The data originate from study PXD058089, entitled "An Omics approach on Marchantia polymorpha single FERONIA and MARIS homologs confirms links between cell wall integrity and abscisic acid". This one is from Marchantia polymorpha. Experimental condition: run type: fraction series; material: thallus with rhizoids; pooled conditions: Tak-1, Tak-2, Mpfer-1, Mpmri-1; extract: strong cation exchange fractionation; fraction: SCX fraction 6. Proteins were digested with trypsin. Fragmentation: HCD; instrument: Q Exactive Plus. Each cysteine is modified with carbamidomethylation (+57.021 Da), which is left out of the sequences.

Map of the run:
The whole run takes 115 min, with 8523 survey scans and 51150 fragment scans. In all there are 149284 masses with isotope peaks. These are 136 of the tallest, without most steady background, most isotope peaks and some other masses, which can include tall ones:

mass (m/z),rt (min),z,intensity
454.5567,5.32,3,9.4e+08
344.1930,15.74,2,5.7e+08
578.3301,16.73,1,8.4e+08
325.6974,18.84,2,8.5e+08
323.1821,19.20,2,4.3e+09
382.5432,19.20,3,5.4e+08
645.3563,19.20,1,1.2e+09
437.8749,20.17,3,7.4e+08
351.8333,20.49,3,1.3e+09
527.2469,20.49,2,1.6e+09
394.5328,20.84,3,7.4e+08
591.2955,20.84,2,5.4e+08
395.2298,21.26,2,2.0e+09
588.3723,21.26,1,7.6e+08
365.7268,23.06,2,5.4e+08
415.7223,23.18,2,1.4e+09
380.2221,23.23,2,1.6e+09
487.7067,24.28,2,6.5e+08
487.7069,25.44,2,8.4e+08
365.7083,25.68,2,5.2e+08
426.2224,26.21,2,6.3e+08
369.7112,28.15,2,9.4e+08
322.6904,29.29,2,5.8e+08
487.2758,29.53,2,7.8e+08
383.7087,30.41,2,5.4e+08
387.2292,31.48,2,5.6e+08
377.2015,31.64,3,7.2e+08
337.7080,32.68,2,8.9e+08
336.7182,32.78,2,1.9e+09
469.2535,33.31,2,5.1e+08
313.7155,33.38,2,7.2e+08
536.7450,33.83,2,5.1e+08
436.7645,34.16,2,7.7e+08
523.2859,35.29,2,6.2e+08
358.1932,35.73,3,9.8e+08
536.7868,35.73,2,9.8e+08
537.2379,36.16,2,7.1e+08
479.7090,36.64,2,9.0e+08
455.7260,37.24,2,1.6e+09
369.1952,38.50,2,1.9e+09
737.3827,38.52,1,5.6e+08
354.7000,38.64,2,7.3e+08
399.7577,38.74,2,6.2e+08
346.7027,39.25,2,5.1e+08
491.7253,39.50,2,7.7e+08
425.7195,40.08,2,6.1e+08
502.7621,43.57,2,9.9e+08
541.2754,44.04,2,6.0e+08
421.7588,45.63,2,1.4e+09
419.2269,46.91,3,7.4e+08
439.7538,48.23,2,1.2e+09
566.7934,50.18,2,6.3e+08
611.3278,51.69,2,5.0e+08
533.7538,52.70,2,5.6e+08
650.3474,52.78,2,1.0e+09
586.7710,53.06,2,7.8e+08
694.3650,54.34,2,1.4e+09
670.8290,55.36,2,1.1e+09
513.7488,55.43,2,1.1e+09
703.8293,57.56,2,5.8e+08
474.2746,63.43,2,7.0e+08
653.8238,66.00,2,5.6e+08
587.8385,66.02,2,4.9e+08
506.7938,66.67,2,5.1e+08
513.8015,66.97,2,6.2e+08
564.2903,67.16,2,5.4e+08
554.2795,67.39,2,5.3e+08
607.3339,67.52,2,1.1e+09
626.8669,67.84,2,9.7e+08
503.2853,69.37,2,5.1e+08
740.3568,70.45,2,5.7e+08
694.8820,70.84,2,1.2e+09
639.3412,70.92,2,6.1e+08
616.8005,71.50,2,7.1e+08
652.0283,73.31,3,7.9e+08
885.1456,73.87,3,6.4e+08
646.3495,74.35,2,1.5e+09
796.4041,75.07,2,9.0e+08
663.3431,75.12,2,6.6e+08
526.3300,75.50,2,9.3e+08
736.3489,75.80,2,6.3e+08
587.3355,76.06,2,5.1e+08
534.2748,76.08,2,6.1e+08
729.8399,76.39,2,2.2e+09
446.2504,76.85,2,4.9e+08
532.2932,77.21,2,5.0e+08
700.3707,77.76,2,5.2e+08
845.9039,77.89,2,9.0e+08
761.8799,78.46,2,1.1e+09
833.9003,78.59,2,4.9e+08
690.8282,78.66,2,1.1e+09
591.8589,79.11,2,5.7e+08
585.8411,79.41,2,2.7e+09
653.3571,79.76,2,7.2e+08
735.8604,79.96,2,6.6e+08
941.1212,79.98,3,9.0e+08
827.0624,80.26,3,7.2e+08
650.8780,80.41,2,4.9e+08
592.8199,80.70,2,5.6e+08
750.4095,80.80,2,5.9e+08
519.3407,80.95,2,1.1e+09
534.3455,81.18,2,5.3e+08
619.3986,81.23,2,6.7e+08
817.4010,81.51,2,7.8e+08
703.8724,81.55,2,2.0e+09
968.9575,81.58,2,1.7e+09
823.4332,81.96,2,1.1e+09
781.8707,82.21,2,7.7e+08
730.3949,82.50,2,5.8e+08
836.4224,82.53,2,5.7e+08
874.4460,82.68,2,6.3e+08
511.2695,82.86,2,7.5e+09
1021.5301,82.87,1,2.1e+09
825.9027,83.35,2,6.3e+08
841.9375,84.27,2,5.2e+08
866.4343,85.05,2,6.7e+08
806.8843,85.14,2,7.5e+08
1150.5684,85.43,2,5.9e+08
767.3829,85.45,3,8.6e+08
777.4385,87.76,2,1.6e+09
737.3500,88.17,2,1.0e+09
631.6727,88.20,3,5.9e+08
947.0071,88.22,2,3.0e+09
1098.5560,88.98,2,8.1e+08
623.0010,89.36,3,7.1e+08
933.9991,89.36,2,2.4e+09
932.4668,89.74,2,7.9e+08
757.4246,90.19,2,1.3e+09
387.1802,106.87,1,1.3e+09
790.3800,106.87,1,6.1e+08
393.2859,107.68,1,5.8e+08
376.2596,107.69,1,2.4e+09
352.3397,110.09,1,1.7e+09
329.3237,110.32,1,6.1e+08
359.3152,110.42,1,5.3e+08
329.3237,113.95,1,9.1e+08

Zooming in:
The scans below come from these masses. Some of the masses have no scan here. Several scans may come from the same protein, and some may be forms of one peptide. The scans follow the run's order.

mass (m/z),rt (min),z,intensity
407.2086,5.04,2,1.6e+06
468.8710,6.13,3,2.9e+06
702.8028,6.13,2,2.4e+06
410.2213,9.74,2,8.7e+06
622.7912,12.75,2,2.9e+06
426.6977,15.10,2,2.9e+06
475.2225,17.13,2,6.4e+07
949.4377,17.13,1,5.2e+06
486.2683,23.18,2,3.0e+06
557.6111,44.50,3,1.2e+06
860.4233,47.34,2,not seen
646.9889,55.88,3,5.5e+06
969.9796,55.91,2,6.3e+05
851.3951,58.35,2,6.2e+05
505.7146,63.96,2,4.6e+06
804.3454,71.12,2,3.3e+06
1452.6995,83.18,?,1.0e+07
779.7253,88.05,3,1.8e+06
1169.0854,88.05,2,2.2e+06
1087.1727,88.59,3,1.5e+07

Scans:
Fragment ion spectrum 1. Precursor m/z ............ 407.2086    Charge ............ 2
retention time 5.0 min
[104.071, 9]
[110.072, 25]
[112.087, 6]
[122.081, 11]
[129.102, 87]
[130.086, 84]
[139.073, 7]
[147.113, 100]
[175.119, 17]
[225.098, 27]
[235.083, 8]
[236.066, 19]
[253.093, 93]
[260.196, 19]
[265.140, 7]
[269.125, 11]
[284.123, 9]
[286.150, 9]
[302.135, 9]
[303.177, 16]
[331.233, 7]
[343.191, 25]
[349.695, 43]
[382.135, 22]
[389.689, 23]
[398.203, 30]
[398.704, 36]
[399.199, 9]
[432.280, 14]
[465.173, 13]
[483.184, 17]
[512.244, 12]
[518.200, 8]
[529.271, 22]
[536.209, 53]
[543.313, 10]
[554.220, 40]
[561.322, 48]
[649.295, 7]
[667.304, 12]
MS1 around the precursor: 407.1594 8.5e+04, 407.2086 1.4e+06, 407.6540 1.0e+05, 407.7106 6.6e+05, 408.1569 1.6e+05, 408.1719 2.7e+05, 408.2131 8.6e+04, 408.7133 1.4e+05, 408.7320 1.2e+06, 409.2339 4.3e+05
Fragment assignments:
147.113 y1 +K
260.196 y2 +L
331.233 y3 +A
432.280 y4 +T
561.322 y5 +E
349.695 y6^2+ +H
253.093 b2 +DH
382.135 b3 +E
483.184 b4 +T
554.220 b5 +A
667.304 b6 +L
129.102 y1-18
130.086 y1-17
543.313 y5-18
235.083 b2-18
465.173 b4-18
536.209 b5-18
649.295 b6-18
225.098 a2
398.203 p-18^2+
284.123 int(ETA-18)
302.135 int(ETA)
110.072 H immonium
Candidate: DHETALK [0.99]
Protein: Cdc23 domain-containing protein (Mp_3g23310, A0AAF6B3X3)

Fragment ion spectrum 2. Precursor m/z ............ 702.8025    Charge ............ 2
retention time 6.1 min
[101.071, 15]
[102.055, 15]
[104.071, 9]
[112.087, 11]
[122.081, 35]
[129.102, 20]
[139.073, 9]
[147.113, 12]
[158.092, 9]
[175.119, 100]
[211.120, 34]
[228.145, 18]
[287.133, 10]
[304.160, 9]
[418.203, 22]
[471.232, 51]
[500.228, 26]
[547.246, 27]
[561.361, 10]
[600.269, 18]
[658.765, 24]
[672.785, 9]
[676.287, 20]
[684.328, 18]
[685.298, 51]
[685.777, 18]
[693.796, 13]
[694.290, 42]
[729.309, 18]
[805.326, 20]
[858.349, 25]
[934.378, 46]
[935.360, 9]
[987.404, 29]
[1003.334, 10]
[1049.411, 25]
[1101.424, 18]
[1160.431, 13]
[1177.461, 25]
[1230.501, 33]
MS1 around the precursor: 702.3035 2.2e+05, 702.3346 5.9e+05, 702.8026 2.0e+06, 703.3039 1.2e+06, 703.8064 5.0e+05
Fragment assignments:
175.119 y1 +R
304.160 y2 +E
418.203 y3 +N
547.246 y4 +E
676.287 y5 +E
805.326 y6 +E
934.378 y7 +E
1049.411 y8 +D
1177.461 y9 +Q
228.145 b2 +AR
471.232 b4 +QD
600.269 b5 +E
729.309 b6 +E
858.349 b7 +E
987.404 b8 +E
1101.424 b9 +N
1230.501 b10 +E
158.092 y1-17
287.133 y2-17
1160.431 y9-17
658.765 y10-17^2+
211.120 b2-17
693.796 p-18^2+
694.290 p-17^2+
101.071 Q immonium
102.055 E immonium
112.087 R-17 immonium
Candidate: ARQDEEEENER [0.99]
Protein: Protein ARMADILLO REPEAT KINESIN1 (AXG93_641s1030, A0A176W2I2)

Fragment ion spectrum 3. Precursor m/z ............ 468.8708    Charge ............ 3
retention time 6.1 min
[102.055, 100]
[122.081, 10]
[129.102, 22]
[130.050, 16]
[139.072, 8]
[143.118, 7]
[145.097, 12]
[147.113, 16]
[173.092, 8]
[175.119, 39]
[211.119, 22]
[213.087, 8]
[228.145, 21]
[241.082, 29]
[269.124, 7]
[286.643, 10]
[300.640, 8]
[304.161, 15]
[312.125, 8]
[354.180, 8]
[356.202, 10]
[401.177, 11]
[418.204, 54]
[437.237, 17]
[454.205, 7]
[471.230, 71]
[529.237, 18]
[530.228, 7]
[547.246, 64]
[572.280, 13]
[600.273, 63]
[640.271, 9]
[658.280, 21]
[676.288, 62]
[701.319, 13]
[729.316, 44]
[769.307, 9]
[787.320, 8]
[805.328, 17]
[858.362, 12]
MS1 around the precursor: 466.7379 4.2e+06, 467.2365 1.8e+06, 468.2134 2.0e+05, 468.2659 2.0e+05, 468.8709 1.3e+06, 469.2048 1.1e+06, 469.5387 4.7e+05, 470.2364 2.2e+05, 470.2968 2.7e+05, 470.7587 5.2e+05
The same neutral mass as scan 2, in a different charge state and at about the same time. The peaks in common include that scan's b6, b7, y1, y2, y3, y4, y5 and y6.
Fragment assignments:
175.119 y1 +R
304.161 y2 +E
418.204 y3 +N
547.246 y4 +E
676.288 y5 +E
805.328 y6 +E
228.145 b2 +AR
356.202 b3 +Q
471.230 b4 +D
600.273 b5 +E
300.640 b5^2+
729.316 b6 +E
858.362 b7 +E
401.177 y3-17
529.237 y4-18
658.280 y5-18
787.320 y6-18
211.119 b2-17
454.205 b4-17
572.280 a5
701.319 a6
102.055 E immonium
Candidate: ARQDEEEENER [0.99]
Protein: Protein ARMADILLO REPEAT KINESIN1 (AXG93_641s1030, A0A176W2I2)

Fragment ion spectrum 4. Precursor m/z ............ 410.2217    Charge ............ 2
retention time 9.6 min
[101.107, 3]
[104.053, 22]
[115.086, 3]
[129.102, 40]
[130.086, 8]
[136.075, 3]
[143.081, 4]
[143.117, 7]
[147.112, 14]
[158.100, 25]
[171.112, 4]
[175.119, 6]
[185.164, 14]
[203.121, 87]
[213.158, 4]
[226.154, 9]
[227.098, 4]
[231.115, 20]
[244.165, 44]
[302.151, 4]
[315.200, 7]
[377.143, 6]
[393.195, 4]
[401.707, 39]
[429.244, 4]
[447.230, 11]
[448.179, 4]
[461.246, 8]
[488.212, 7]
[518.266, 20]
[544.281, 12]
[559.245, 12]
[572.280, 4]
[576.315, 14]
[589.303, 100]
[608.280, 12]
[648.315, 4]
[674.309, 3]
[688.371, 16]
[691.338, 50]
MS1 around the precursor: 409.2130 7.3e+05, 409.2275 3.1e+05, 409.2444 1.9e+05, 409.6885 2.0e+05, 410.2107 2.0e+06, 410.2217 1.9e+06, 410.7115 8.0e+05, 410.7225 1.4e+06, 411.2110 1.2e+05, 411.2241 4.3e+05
Fragment assignments:
147.112 y1 +K
244.165 y2 +P
315.200 y3 +A
429.244 y4 +N
576.315 y5 +F
691.338 y6 +D
129.102 y1-18
130.086 y1-17
226.154 y2-18
674.309 y6-17
488.212 b4-17
559.245 b5-17
101.107 a1
401.707 p-17^2+
377.143 int(DFN)
448.179 int(DFNA)
Candidate: KDFNAPK [0.99]
Protein: Plectin/eS10 N-terminal domain-containing protein (AXG93_773s1910, A0A176WA08)

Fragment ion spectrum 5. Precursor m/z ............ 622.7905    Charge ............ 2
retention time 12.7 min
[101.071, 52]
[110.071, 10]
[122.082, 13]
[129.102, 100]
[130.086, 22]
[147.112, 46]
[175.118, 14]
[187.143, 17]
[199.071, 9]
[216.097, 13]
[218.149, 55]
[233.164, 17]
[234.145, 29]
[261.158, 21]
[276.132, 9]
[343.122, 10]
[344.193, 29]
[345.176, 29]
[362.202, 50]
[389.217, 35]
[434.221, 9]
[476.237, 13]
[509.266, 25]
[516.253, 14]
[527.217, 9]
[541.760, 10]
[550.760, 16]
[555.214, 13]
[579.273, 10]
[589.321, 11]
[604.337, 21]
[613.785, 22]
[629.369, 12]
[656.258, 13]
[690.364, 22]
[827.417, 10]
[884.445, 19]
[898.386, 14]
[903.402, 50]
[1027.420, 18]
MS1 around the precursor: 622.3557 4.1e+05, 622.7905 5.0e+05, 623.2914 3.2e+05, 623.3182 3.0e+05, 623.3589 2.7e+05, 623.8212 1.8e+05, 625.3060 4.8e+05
Fragment assignments:
147.112 y1 +K
218.149 y2 +A
476.237 y4 +EE
589.321 y5 +L
690.364 y6 +T
827.417 y7 +H
884.445 y8 +G
550.760 y10^2+ +SE
579.273 y11^2+ +G
555.214 b6
656.258 b7 +T
898.386 b9 +LE
1027.420 b10 +E
129.102 y1-18
130.086 y1-17
541.760 y10-18^2+
343.122 b4-18
527.217 a6
613.785 p-18^2+
110.071 H immonium
Candidate: SGSEGHTLEEAK [0.99]
Protein: Protein ARMADILLO REPEAT KINESIN1 (AXG93_641s1030, A0A176W2I2)

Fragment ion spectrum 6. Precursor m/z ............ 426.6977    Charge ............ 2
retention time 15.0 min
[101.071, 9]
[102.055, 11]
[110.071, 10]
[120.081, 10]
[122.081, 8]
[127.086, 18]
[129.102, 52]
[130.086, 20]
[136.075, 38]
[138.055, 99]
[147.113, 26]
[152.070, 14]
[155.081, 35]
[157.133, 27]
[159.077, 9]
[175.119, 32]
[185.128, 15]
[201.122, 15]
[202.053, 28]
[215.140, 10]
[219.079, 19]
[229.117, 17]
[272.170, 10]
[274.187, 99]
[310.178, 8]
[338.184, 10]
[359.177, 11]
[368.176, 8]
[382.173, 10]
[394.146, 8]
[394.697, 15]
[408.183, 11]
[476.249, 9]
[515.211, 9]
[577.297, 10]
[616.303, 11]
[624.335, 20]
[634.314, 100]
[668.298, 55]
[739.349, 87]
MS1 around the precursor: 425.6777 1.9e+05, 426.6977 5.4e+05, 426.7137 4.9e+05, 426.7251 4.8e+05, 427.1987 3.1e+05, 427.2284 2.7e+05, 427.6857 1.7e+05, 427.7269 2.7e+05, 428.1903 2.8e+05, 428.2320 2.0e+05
Fragment assignments:
175.119 y1 +R
274.187 y2 +V
476.249 y4 +SD
577.297 y5 +T
634.314 y6 +G
219.079 b2 +AM[+15.9949]
616.303 y6-18
382.173 y7-18^2+
155.081 b2-64
515.211 b6-64
394.697 p-64^2+
Candidate: AM[+15.9949]GTSDVR [0.99]
Protein: 60S ribosomal protein L31 (AXG93_4201s1530, A0A176WCJ7)

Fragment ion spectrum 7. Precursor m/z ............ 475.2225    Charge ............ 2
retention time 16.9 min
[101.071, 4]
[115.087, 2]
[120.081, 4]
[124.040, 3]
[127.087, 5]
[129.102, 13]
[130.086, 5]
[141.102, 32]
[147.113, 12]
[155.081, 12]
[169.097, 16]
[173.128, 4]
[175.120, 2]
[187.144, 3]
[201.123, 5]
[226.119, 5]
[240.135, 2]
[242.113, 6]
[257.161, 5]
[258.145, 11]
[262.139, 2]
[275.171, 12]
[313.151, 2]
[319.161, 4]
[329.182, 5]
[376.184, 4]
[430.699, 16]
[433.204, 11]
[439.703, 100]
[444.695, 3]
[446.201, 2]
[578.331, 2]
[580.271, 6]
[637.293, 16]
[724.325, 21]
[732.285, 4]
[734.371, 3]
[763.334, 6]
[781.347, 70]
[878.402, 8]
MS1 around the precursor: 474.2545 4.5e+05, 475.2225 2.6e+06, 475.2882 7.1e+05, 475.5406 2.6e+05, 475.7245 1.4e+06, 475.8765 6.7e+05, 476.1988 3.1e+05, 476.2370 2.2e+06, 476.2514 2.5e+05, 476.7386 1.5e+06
Fragment assignments:
147.113 y1 +K
262.139 y2 +D
319.161 y3 +G
376.184 y4 +G
433.204 y5 +G
580.271 y6 +F
637.293 y7 +G
724.325 y8 +S
781.347 y9 +G
878.402 y10 +P
439.703 y10^2+
169.097 b2 +AP
226.119 b3 +G
313.151 b4 +S
129.102 y1-18
130.086 y1-17
763.334 y9-18
430.699 y10-18^2+
141.102 a2
127.087 int(PG-28)
155.081 int(PG)
242.113 int(PGS)
446.201 int(PGSGF)
120.081 F immonium
Candidate: APGSGFGGGDK [0.99]
Protein: Plectin/eS10 N-terminal domain-containing protein (AXG93_773s1910, A0A176WA08)

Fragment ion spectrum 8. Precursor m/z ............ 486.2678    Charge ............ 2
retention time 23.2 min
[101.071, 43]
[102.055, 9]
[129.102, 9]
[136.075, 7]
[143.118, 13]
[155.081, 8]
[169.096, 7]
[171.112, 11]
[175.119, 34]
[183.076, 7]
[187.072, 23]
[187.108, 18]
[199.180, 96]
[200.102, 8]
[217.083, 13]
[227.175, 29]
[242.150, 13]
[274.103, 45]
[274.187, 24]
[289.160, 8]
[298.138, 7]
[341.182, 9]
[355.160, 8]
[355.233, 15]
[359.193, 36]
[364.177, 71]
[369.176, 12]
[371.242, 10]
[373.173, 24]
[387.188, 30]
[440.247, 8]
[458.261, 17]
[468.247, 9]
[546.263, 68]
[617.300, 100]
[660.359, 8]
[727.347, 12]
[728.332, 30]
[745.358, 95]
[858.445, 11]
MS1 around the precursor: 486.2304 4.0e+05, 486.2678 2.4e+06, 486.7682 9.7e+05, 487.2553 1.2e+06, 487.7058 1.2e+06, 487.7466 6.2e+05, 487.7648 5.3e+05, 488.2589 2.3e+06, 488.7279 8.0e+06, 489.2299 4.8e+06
Fragment assignments:
175.119 y1 +R
289.160 y2 +N
546.263 y5 +GEA
617.300 y6 +A
745.358 y7 +Q
858.445 y8 +L
227.175 b2 +LL
355.233 b3 +Q
727.347 y7-18
728.332 y7-17
364.177 y7-18^2+
199.180 a2
187.072 int(GE)
200.102 int(QA)
242.150 int(LQ)
101.071 Q immonium
102.055 E immonium
Candidate: LLQAGEANR [0.99]
Protein: Protein ARMADILLO REPEAT KINESIN1 (AXG93_641s1030, A0A176W2I2)

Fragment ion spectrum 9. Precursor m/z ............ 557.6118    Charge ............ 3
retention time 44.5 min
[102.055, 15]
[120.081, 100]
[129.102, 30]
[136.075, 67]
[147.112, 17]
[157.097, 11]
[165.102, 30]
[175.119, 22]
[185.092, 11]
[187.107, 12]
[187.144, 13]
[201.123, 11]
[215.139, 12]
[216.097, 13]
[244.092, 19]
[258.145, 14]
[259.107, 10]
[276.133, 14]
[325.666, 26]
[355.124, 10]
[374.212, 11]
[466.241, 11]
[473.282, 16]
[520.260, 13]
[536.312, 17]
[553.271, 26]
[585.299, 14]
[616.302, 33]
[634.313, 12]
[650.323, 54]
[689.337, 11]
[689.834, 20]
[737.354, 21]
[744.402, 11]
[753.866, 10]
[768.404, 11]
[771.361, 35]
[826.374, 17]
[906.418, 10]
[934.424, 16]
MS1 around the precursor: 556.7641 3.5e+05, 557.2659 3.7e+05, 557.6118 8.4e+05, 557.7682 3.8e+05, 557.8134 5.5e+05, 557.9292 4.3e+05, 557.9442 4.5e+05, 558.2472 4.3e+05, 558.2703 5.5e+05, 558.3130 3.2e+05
Fragment assignments:
147.112 y1 +K
768.404 y6
520.260 y9^2+ +AEA
634.313 y11^2+ +DL
276.133 b2 +FQ
129.102 y1-18
258.145 y2-18
259.107 b2-17
689.337 b12-18^2+
102.055 E immonium
120.081 F immonium
Candidate: FQQDLAEAHQNLEK [0.90]
Protein: Protein ARMADILLO REPEAT KINESIN1 (AXG93_641s1030, A0A176W2I2)

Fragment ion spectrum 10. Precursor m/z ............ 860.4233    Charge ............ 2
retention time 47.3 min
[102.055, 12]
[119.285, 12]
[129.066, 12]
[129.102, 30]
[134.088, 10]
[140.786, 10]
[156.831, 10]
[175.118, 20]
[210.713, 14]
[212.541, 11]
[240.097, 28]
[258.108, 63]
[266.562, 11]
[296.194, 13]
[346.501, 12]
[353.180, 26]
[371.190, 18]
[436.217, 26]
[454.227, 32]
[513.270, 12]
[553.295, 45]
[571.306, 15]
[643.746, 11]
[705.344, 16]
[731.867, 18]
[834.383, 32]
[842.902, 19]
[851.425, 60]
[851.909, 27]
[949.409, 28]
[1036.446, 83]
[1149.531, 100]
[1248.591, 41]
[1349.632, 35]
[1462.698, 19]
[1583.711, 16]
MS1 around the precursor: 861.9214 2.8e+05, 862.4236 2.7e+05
Fragment assignments:
705.344 y6
834.383 y7 +E
949.409 y8 +D
1036.446 y9 +S
1149.531 y10 +L
1248.591 y11 +V
1349.632 y12 +T
1462.698 y13 +L
731.867 y13^2+
258.108 b2 +EQ
371.190 b3 +L
571.306 b5 +TV
129.102 y1-18
240.097 b2-18
353.180 b3-18
454.227 b4-18
553.295 b5-18
102.055 a1
851.425 p-18^2+
851.909 p-17^2+
Candidate: EQLTVLSDEGEESRK [0.99]
Protein: Protein ARMADILLO REPEAT KINESIN1 (AXG93_641s1030, A0A176W2I2)

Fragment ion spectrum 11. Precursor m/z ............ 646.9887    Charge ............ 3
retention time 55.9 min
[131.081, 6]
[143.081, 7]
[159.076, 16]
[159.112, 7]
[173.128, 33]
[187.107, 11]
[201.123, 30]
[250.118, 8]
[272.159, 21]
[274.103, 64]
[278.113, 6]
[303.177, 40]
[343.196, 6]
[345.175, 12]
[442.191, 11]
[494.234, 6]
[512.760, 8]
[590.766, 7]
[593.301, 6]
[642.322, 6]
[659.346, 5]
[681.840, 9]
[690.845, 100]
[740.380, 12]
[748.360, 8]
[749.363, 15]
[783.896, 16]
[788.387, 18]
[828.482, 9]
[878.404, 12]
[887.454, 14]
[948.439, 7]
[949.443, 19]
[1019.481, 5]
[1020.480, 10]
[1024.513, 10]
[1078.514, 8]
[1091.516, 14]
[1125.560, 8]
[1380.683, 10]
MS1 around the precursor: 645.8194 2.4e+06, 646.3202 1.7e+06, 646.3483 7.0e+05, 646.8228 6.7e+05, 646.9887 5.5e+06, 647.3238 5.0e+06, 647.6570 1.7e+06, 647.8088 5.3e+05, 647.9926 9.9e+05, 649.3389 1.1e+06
Fragment assignments:
303.177 y2 +QR
659.346 y5 +LQD
788.387 y6 +E
887.454 y7 +V
1024.513 y8 +H
512.760 y8^2+
1125.560 y9 +T
642.322 y11^2+ +SA
1380.683 y12 +P
690.845 y12^2+
740.380 y13^2+ +V
783.896 y14^2+ +S
159.076 b2 +TG
274.103 b3 +D
681.840 y12-18^2+
442.191 b5-18
131.081 a2
159.112 int(VS-28)
187.107 int(VS)
494.234 int(PSATH)
593.301 int(PSATHV)
Candidate: TGDVSVPSATHVELQDQR [0.99]
Protein: Protein ARMADILLO REPEAT KINESIN1 (AXG93_641s1030, A0A176W2I2)
Probable co-eluting peptide: SLAAAEGSAEAWK, 2+, precursor 645.82. Ions: b2 201.123, b3 272.159, b4 343.196, y7 748.360, y9 948.439, y10 1019.481

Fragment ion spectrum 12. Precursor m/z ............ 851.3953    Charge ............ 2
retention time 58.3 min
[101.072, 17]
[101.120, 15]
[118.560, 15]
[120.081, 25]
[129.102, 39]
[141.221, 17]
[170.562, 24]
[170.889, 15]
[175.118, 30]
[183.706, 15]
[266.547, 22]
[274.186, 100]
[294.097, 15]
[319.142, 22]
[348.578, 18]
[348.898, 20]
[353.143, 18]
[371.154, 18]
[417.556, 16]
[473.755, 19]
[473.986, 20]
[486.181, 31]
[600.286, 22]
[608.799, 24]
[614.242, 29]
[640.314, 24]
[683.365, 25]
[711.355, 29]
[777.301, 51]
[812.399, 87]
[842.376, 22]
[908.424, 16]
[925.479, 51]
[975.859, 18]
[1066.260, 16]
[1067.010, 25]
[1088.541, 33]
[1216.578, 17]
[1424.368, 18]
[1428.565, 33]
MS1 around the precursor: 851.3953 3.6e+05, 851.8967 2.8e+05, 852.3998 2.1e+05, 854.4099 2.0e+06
Fragment assignments: none
Candidate: no confident match

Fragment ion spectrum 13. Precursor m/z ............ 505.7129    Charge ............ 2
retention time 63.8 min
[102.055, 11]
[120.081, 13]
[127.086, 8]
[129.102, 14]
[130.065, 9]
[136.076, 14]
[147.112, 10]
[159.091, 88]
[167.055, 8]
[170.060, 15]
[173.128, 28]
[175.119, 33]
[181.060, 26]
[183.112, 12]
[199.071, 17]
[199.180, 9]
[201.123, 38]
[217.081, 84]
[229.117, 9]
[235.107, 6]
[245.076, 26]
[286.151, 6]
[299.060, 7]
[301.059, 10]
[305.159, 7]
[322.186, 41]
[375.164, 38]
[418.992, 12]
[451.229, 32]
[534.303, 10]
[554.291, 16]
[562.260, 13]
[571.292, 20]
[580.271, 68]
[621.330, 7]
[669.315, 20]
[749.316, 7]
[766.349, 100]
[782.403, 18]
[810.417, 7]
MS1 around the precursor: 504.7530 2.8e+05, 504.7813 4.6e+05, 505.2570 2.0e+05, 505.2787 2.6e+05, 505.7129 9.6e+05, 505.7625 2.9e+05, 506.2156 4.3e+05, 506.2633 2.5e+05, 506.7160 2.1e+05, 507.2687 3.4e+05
Fragment assignments:
175.119 y1 +R
322.186 y2 +F
451.229 y3 +E
580.271 y4 +E
766.349 y5 +W
245.076 b2 +DE
305.159 y2-17
562.260 y4-18
749.316 y5-17
375.164 y5-17^2+
217.081 a2
102.055 E immonium
120.081 F immonium
159.091 W immonium
Candidate: DEWEEFR [0.99]
Protein: GST N-terminal domain-containing protein (Mp_6g01520, A0AAF6BMF4)

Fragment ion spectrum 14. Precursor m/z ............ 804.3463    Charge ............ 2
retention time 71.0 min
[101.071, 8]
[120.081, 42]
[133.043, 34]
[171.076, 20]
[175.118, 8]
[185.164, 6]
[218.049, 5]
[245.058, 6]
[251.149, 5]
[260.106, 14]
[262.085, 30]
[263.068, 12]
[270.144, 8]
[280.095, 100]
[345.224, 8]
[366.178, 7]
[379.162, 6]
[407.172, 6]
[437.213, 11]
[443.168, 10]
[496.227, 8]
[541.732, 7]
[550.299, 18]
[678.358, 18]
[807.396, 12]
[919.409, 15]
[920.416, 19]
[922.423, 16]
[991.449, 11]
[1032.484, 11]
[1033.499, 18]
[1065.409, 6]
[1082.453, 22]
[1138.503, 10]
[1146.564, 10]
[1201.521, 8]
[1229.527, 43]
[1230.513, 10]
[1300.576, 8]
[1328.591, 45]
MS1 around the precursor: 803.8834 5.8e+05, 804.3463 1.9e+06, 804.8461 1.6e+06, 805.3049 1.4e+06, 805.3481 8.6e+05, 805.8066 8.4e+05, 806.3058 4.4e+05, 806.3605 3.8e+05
Fragment assignments:
280.095 y2 +CT
379.162 y3 +V
251.149 b2 +LH
366.178 b3 +D
437.213 b4 +A
550.299 b5 +L
678.358 b6 +Q
807.396 b7 +E
922.423 b8 +D
1082.453 b9 +C
541.732 b9^2+
1229.527 b10 +F
1328.591 b11 +V
262.085 y2-18
1201.521 a10
260.106 int(VC)
407.172 int(CFV)
101.071 Q immonium
120.081 F immonium
133.043 C(cam) immonium
Candidate: LHDALQEDCFVCT [0.99]
Protein: GST N-terminal domain-containing protein (Mp_6g01520, A0AAF6BMF4)

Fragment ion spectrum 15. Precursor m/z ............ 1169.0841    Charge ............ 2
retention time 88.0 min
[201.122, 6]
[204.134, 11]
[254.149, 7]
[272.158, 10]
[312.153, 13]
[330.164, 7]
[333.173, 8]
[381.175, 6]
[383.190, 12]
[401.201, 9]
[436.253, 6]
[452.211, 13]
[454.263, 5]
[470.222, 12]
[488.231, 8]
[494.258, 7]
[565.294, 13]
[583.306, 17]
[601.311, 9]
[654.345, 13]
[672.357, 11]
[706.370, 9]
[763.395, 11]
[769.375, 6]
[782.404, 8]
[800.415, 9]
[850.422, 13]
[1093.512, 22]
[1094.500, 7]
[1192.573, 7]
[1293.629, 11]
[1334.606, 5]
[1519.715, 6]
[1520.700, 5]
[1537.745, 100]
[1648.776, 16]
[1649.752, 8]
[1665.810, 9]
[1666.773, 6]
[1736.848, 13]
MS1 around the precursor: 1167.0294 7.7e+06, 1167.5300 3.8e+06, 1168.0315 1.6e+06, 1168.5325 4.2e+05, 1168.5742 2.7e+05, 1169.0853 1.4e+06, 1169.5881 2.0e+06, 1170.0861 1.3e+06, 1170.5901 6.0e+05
Fragment assignments:
204.134 y2 +GK
333.173 y3 +E
706.370 y6 +PYL
763.395 y7 +G
850.422 y8 +S
1093.512 y10 +NE
1192.573 y11 +V
1293.629 y12 +T
1537.745 y14 +PF
769.375 y14^2+
1665.810 y15 +Q
1736.848 y16 +A
330.164 b3 +ESL
401.201 b4 +A
488.231 b5 +S
601.311 b6 +L
672.357 b7 +A
800.415 b8 +Q
1519.715 y14-18
1520.700 y14-17
1648.776 y15-17
312.153 b3-18
383.190 b4-18
470.222 b5-18
583.306 b6-18
654.345 b7-18
782.404 b8-18
201.122 int(SL)
254.149 int(SLA-18)
272.158 int(SLA)
Candidate: ESLASLAQPFTVNESGPYLEGK [0.99]
Protein: GST N-terminal domain-containing protein (Mp_6g01520, A0AAF6BMF4)

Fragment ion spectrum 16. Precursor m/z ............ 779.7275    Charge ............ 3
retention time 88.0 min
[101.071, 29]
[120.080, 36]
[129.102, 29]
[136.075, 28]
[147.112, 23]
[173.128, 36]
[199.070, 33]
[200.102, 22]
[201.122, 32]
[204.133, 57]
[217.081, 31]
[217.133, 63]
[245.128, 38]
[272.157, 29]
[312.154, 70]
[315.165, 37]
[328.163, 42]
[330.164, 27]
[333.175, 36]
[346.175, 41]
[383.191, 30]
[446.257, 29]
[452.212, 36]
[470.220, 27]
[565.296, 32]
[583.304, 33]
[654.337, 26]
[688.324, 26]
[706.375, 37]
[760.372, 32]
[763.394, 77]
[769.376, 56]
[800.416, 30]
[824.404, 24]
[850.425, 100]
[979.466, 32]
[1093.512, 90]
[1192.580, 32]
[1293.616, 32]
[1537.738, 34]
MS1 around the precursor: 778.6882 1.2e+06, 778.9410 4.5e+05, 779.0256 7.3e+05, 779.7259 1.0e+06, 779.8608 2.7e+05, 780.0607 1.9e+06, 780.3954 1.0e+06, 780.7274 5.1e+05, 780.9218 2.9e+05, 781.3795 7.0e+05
Same neutral mass as scan 15, at another charge and at about the same time. Recurring here: that scan's y6, y7, y8, y10, y11, y12, y14 and y14^2+.
Fragment assignments:
147.112 y1 +K
204.133 y2 +G
333.175 y3 +E
446.257 y4 +L
706.375 y6 +PY
763.394 y7 +G
850.425 y8 +S
979.466 y9 +E
1093.512 y10 +N
1192.580 y11 +V
1293.616 y12 +T
1537.738 y14 +PF
769.376 y14^2+
217.081 b2 +ES
330.164 b3 +L
800.416 b8
129.102 y1-18
315.165 y3-18
760.372 y14-18^2+
824.404 y15-18^2+
199.070 b2-18
312.154 b3-18
383.191 b4-18
470.220 b5-18
583.304 b6-18
654.337 b7-18
173.128 int(SL-28)
200.102 int(AQ)
201.122 int(SL)
217.133 int(PF-28)
245.128 int(PF)
272.157 int(SLA)
328.163 int(PFT-18)
346.175 int(PFT)
688.324 int(PFTVNE)
101.071 Q immonium
120.080 F immonium
136.075 Y immonium
Candidate: ESLASLAQPFTVNESGPYLEGK [0.99]
Protein: GST N-terminal domain-containing protein (Mp_6g01520, A0AAF6BMF4)

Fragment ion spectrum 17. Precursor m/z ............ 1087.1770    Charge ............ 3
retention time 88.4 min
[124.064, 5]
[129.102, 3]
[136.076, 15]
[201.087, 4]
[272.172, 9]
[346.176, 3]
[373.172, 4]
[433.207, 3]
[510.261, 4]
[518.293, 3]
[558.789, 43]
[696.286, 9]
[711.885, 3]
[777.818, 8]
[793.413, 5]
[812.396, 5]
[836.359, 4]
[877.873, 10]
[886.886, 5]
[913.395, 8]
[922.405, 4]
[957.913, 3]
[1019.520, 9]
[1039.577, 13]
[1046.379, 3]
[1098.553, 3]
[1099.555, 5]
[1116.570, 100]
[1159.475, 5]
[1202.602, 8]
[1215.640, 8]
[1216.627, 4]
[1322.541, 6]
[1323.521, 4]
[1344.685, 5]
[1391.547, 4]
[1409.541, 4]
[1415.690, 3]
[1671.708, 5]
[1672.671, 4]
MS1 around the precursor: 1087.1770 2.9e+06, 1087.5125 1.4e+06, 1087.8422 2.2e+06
Fragment assignments:
518.293 y5
793.413 y8 +GFA
1019.520 y10 +PE
510.261 y10^2+
1116.570 y11 +P
558.789 y11^2+
1215.640 y12 +V
1344.685 y13 +E
1046.379 b9
1159.475 b10 +L
1322.541 b11 +Y
1671.708 b14 +SYV
836.359 b14^2+
886.886 b15^2+ +T
922.405 b16^2+ +A
957.913 b17^2+ +A
129.102 y1-18
1098.553 y11-18
1099.555 y11-17
1391.547 b12-18
696.286 b12-18^2+
777.818 b13-18^2+
877.873 b15-18^2+
913.395 b16-18^2+
201.087 int(AE)
373.172 int(TAAE)
136.076 Y immonium
Candidate: NDDEDAKEELYSYVTAAEVPPEGFANVGTK as its M+1 isotope [0.90]
Protein: 60S ribosomal protein L31 (AXG93_4201s1530, A0A176WCJ7)

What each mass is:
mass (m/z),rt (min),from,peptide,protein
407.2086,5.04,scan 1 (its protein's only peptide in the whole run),DHETALK,Cdc23 domain-containing protein (A0AAF6B3X3) (rests on one peptide)
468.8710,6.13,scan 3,ARQDEEEENER,Protein ARMADILLO REPEAT KINESIN1 (A0A176W2I2)
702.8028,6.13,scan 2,ARQDEEEENER,Protein ARMADILLO REPEAT KINESIN1 (A0A176W2I2)
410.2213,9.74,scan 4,KDFNAPK,Plectin/eS10 N-terminal domain-containing protein (A0A176WA08)
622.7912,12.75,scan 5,SGSEGHTLEEAK,Protein ARMADILLO REPEAT KINESIN1 (A0A176W2I2)
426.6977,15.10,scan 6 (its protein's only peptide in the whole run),AM[+15.9949]GTSDVR,60S ribosomal protein L31 (A0A176WCJ7) (rests on one peptide)
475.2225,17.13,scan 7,APGSGFGGGDK,Plectin/eS10 N-terminal domain-containing protein (A0A176WA08)
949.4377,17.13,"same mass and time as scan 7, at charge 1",APGSGFGGGDK,Plectin/eS10 N-terminal domain-containing protein (A0A176WA08)
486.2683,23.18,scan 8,LLQAGEANR,Protein ARMADILLO REPEAT KINESIN1 (A0A176W2I2)
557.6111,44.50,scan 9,FQQDLAEAHQNLEK,Protein ARMADILLO REPEAT KINESIN1 (A0A176W2I2)
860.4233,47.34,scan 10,EQLTVLSDEGEESRK,Protein ARMADILLO REPEAT KINESIN1 (A0A176W2I2)
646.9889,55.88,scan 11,TGDVSVPSATHVELQDQR,Protein ARMADILLO REPEAT KINESIN1 (A0A176W2I2)
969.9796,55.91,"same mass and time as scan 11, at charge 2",TGDVSVPSATHVELQDQR,Protein ARMADILLO REPEAT KINESIN1 (A0A176W2I2)
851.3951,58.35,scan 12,not assigned,-
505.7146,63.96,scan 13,DEWEEFR,GST N-terminal domain-containing protein (A0AAF6BMF4)
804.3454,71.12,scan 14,LHDALQEDCFVCT,GST N-terminal domain-containing protein (A0AAF6BMF4)
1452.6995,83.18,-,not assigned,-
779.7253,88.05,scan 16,ESLASLAQPFTVNESGPYLEGK,GST N-terminal domain-containing protein (A0AAF6BMF4)
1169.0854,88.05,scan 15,ESLASLAQPFTVNESGPYLEGK,GST N-terminal domain-containing protein (A0AAF6BMF4)
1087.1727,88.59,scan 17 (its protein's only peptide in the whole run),NDDEDAKEELYSYVTAAEVPPEGFANVGTK as its M+1 isotope,60S ribosomal protein L31 (A0A176WCJ7) (rests on one peptide)

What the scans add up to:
- Scans 2, 3, 5, 8, 9, 10 and 11: 6 peptides of Protein ARMADILLO REPEAT KINESIN1 (AXG93_641s1030, A0A176W2I2). These scans cover residues 238-255, 260-268, 343-354, 463-473, 503-516 and 708-722 of its 1040 residues.
- Scans 4 and 7: 2 peptides of Plectin/eS10 N-terminal domain-containing protein (AXG93_773s1910, A0A176WA08). These scans cover residues 36-42 and 149-159 of its 204 residues.
- Scans 6 and 17: 2 peptides of 60S ribosomal protein L31 (AXG93_4201s1530, A0A176WCJ7). These scans cover residues 48-55 and 85-114 of its 120 residues.
- Scans 13, 14, 15 and 16: 3 peptides of GST N-terminal domain-containing protein (Mp_6g01520, A0AAF6BMF4). These scans cover residues 206-227, 250-256 and 266-278 of its 278 residues.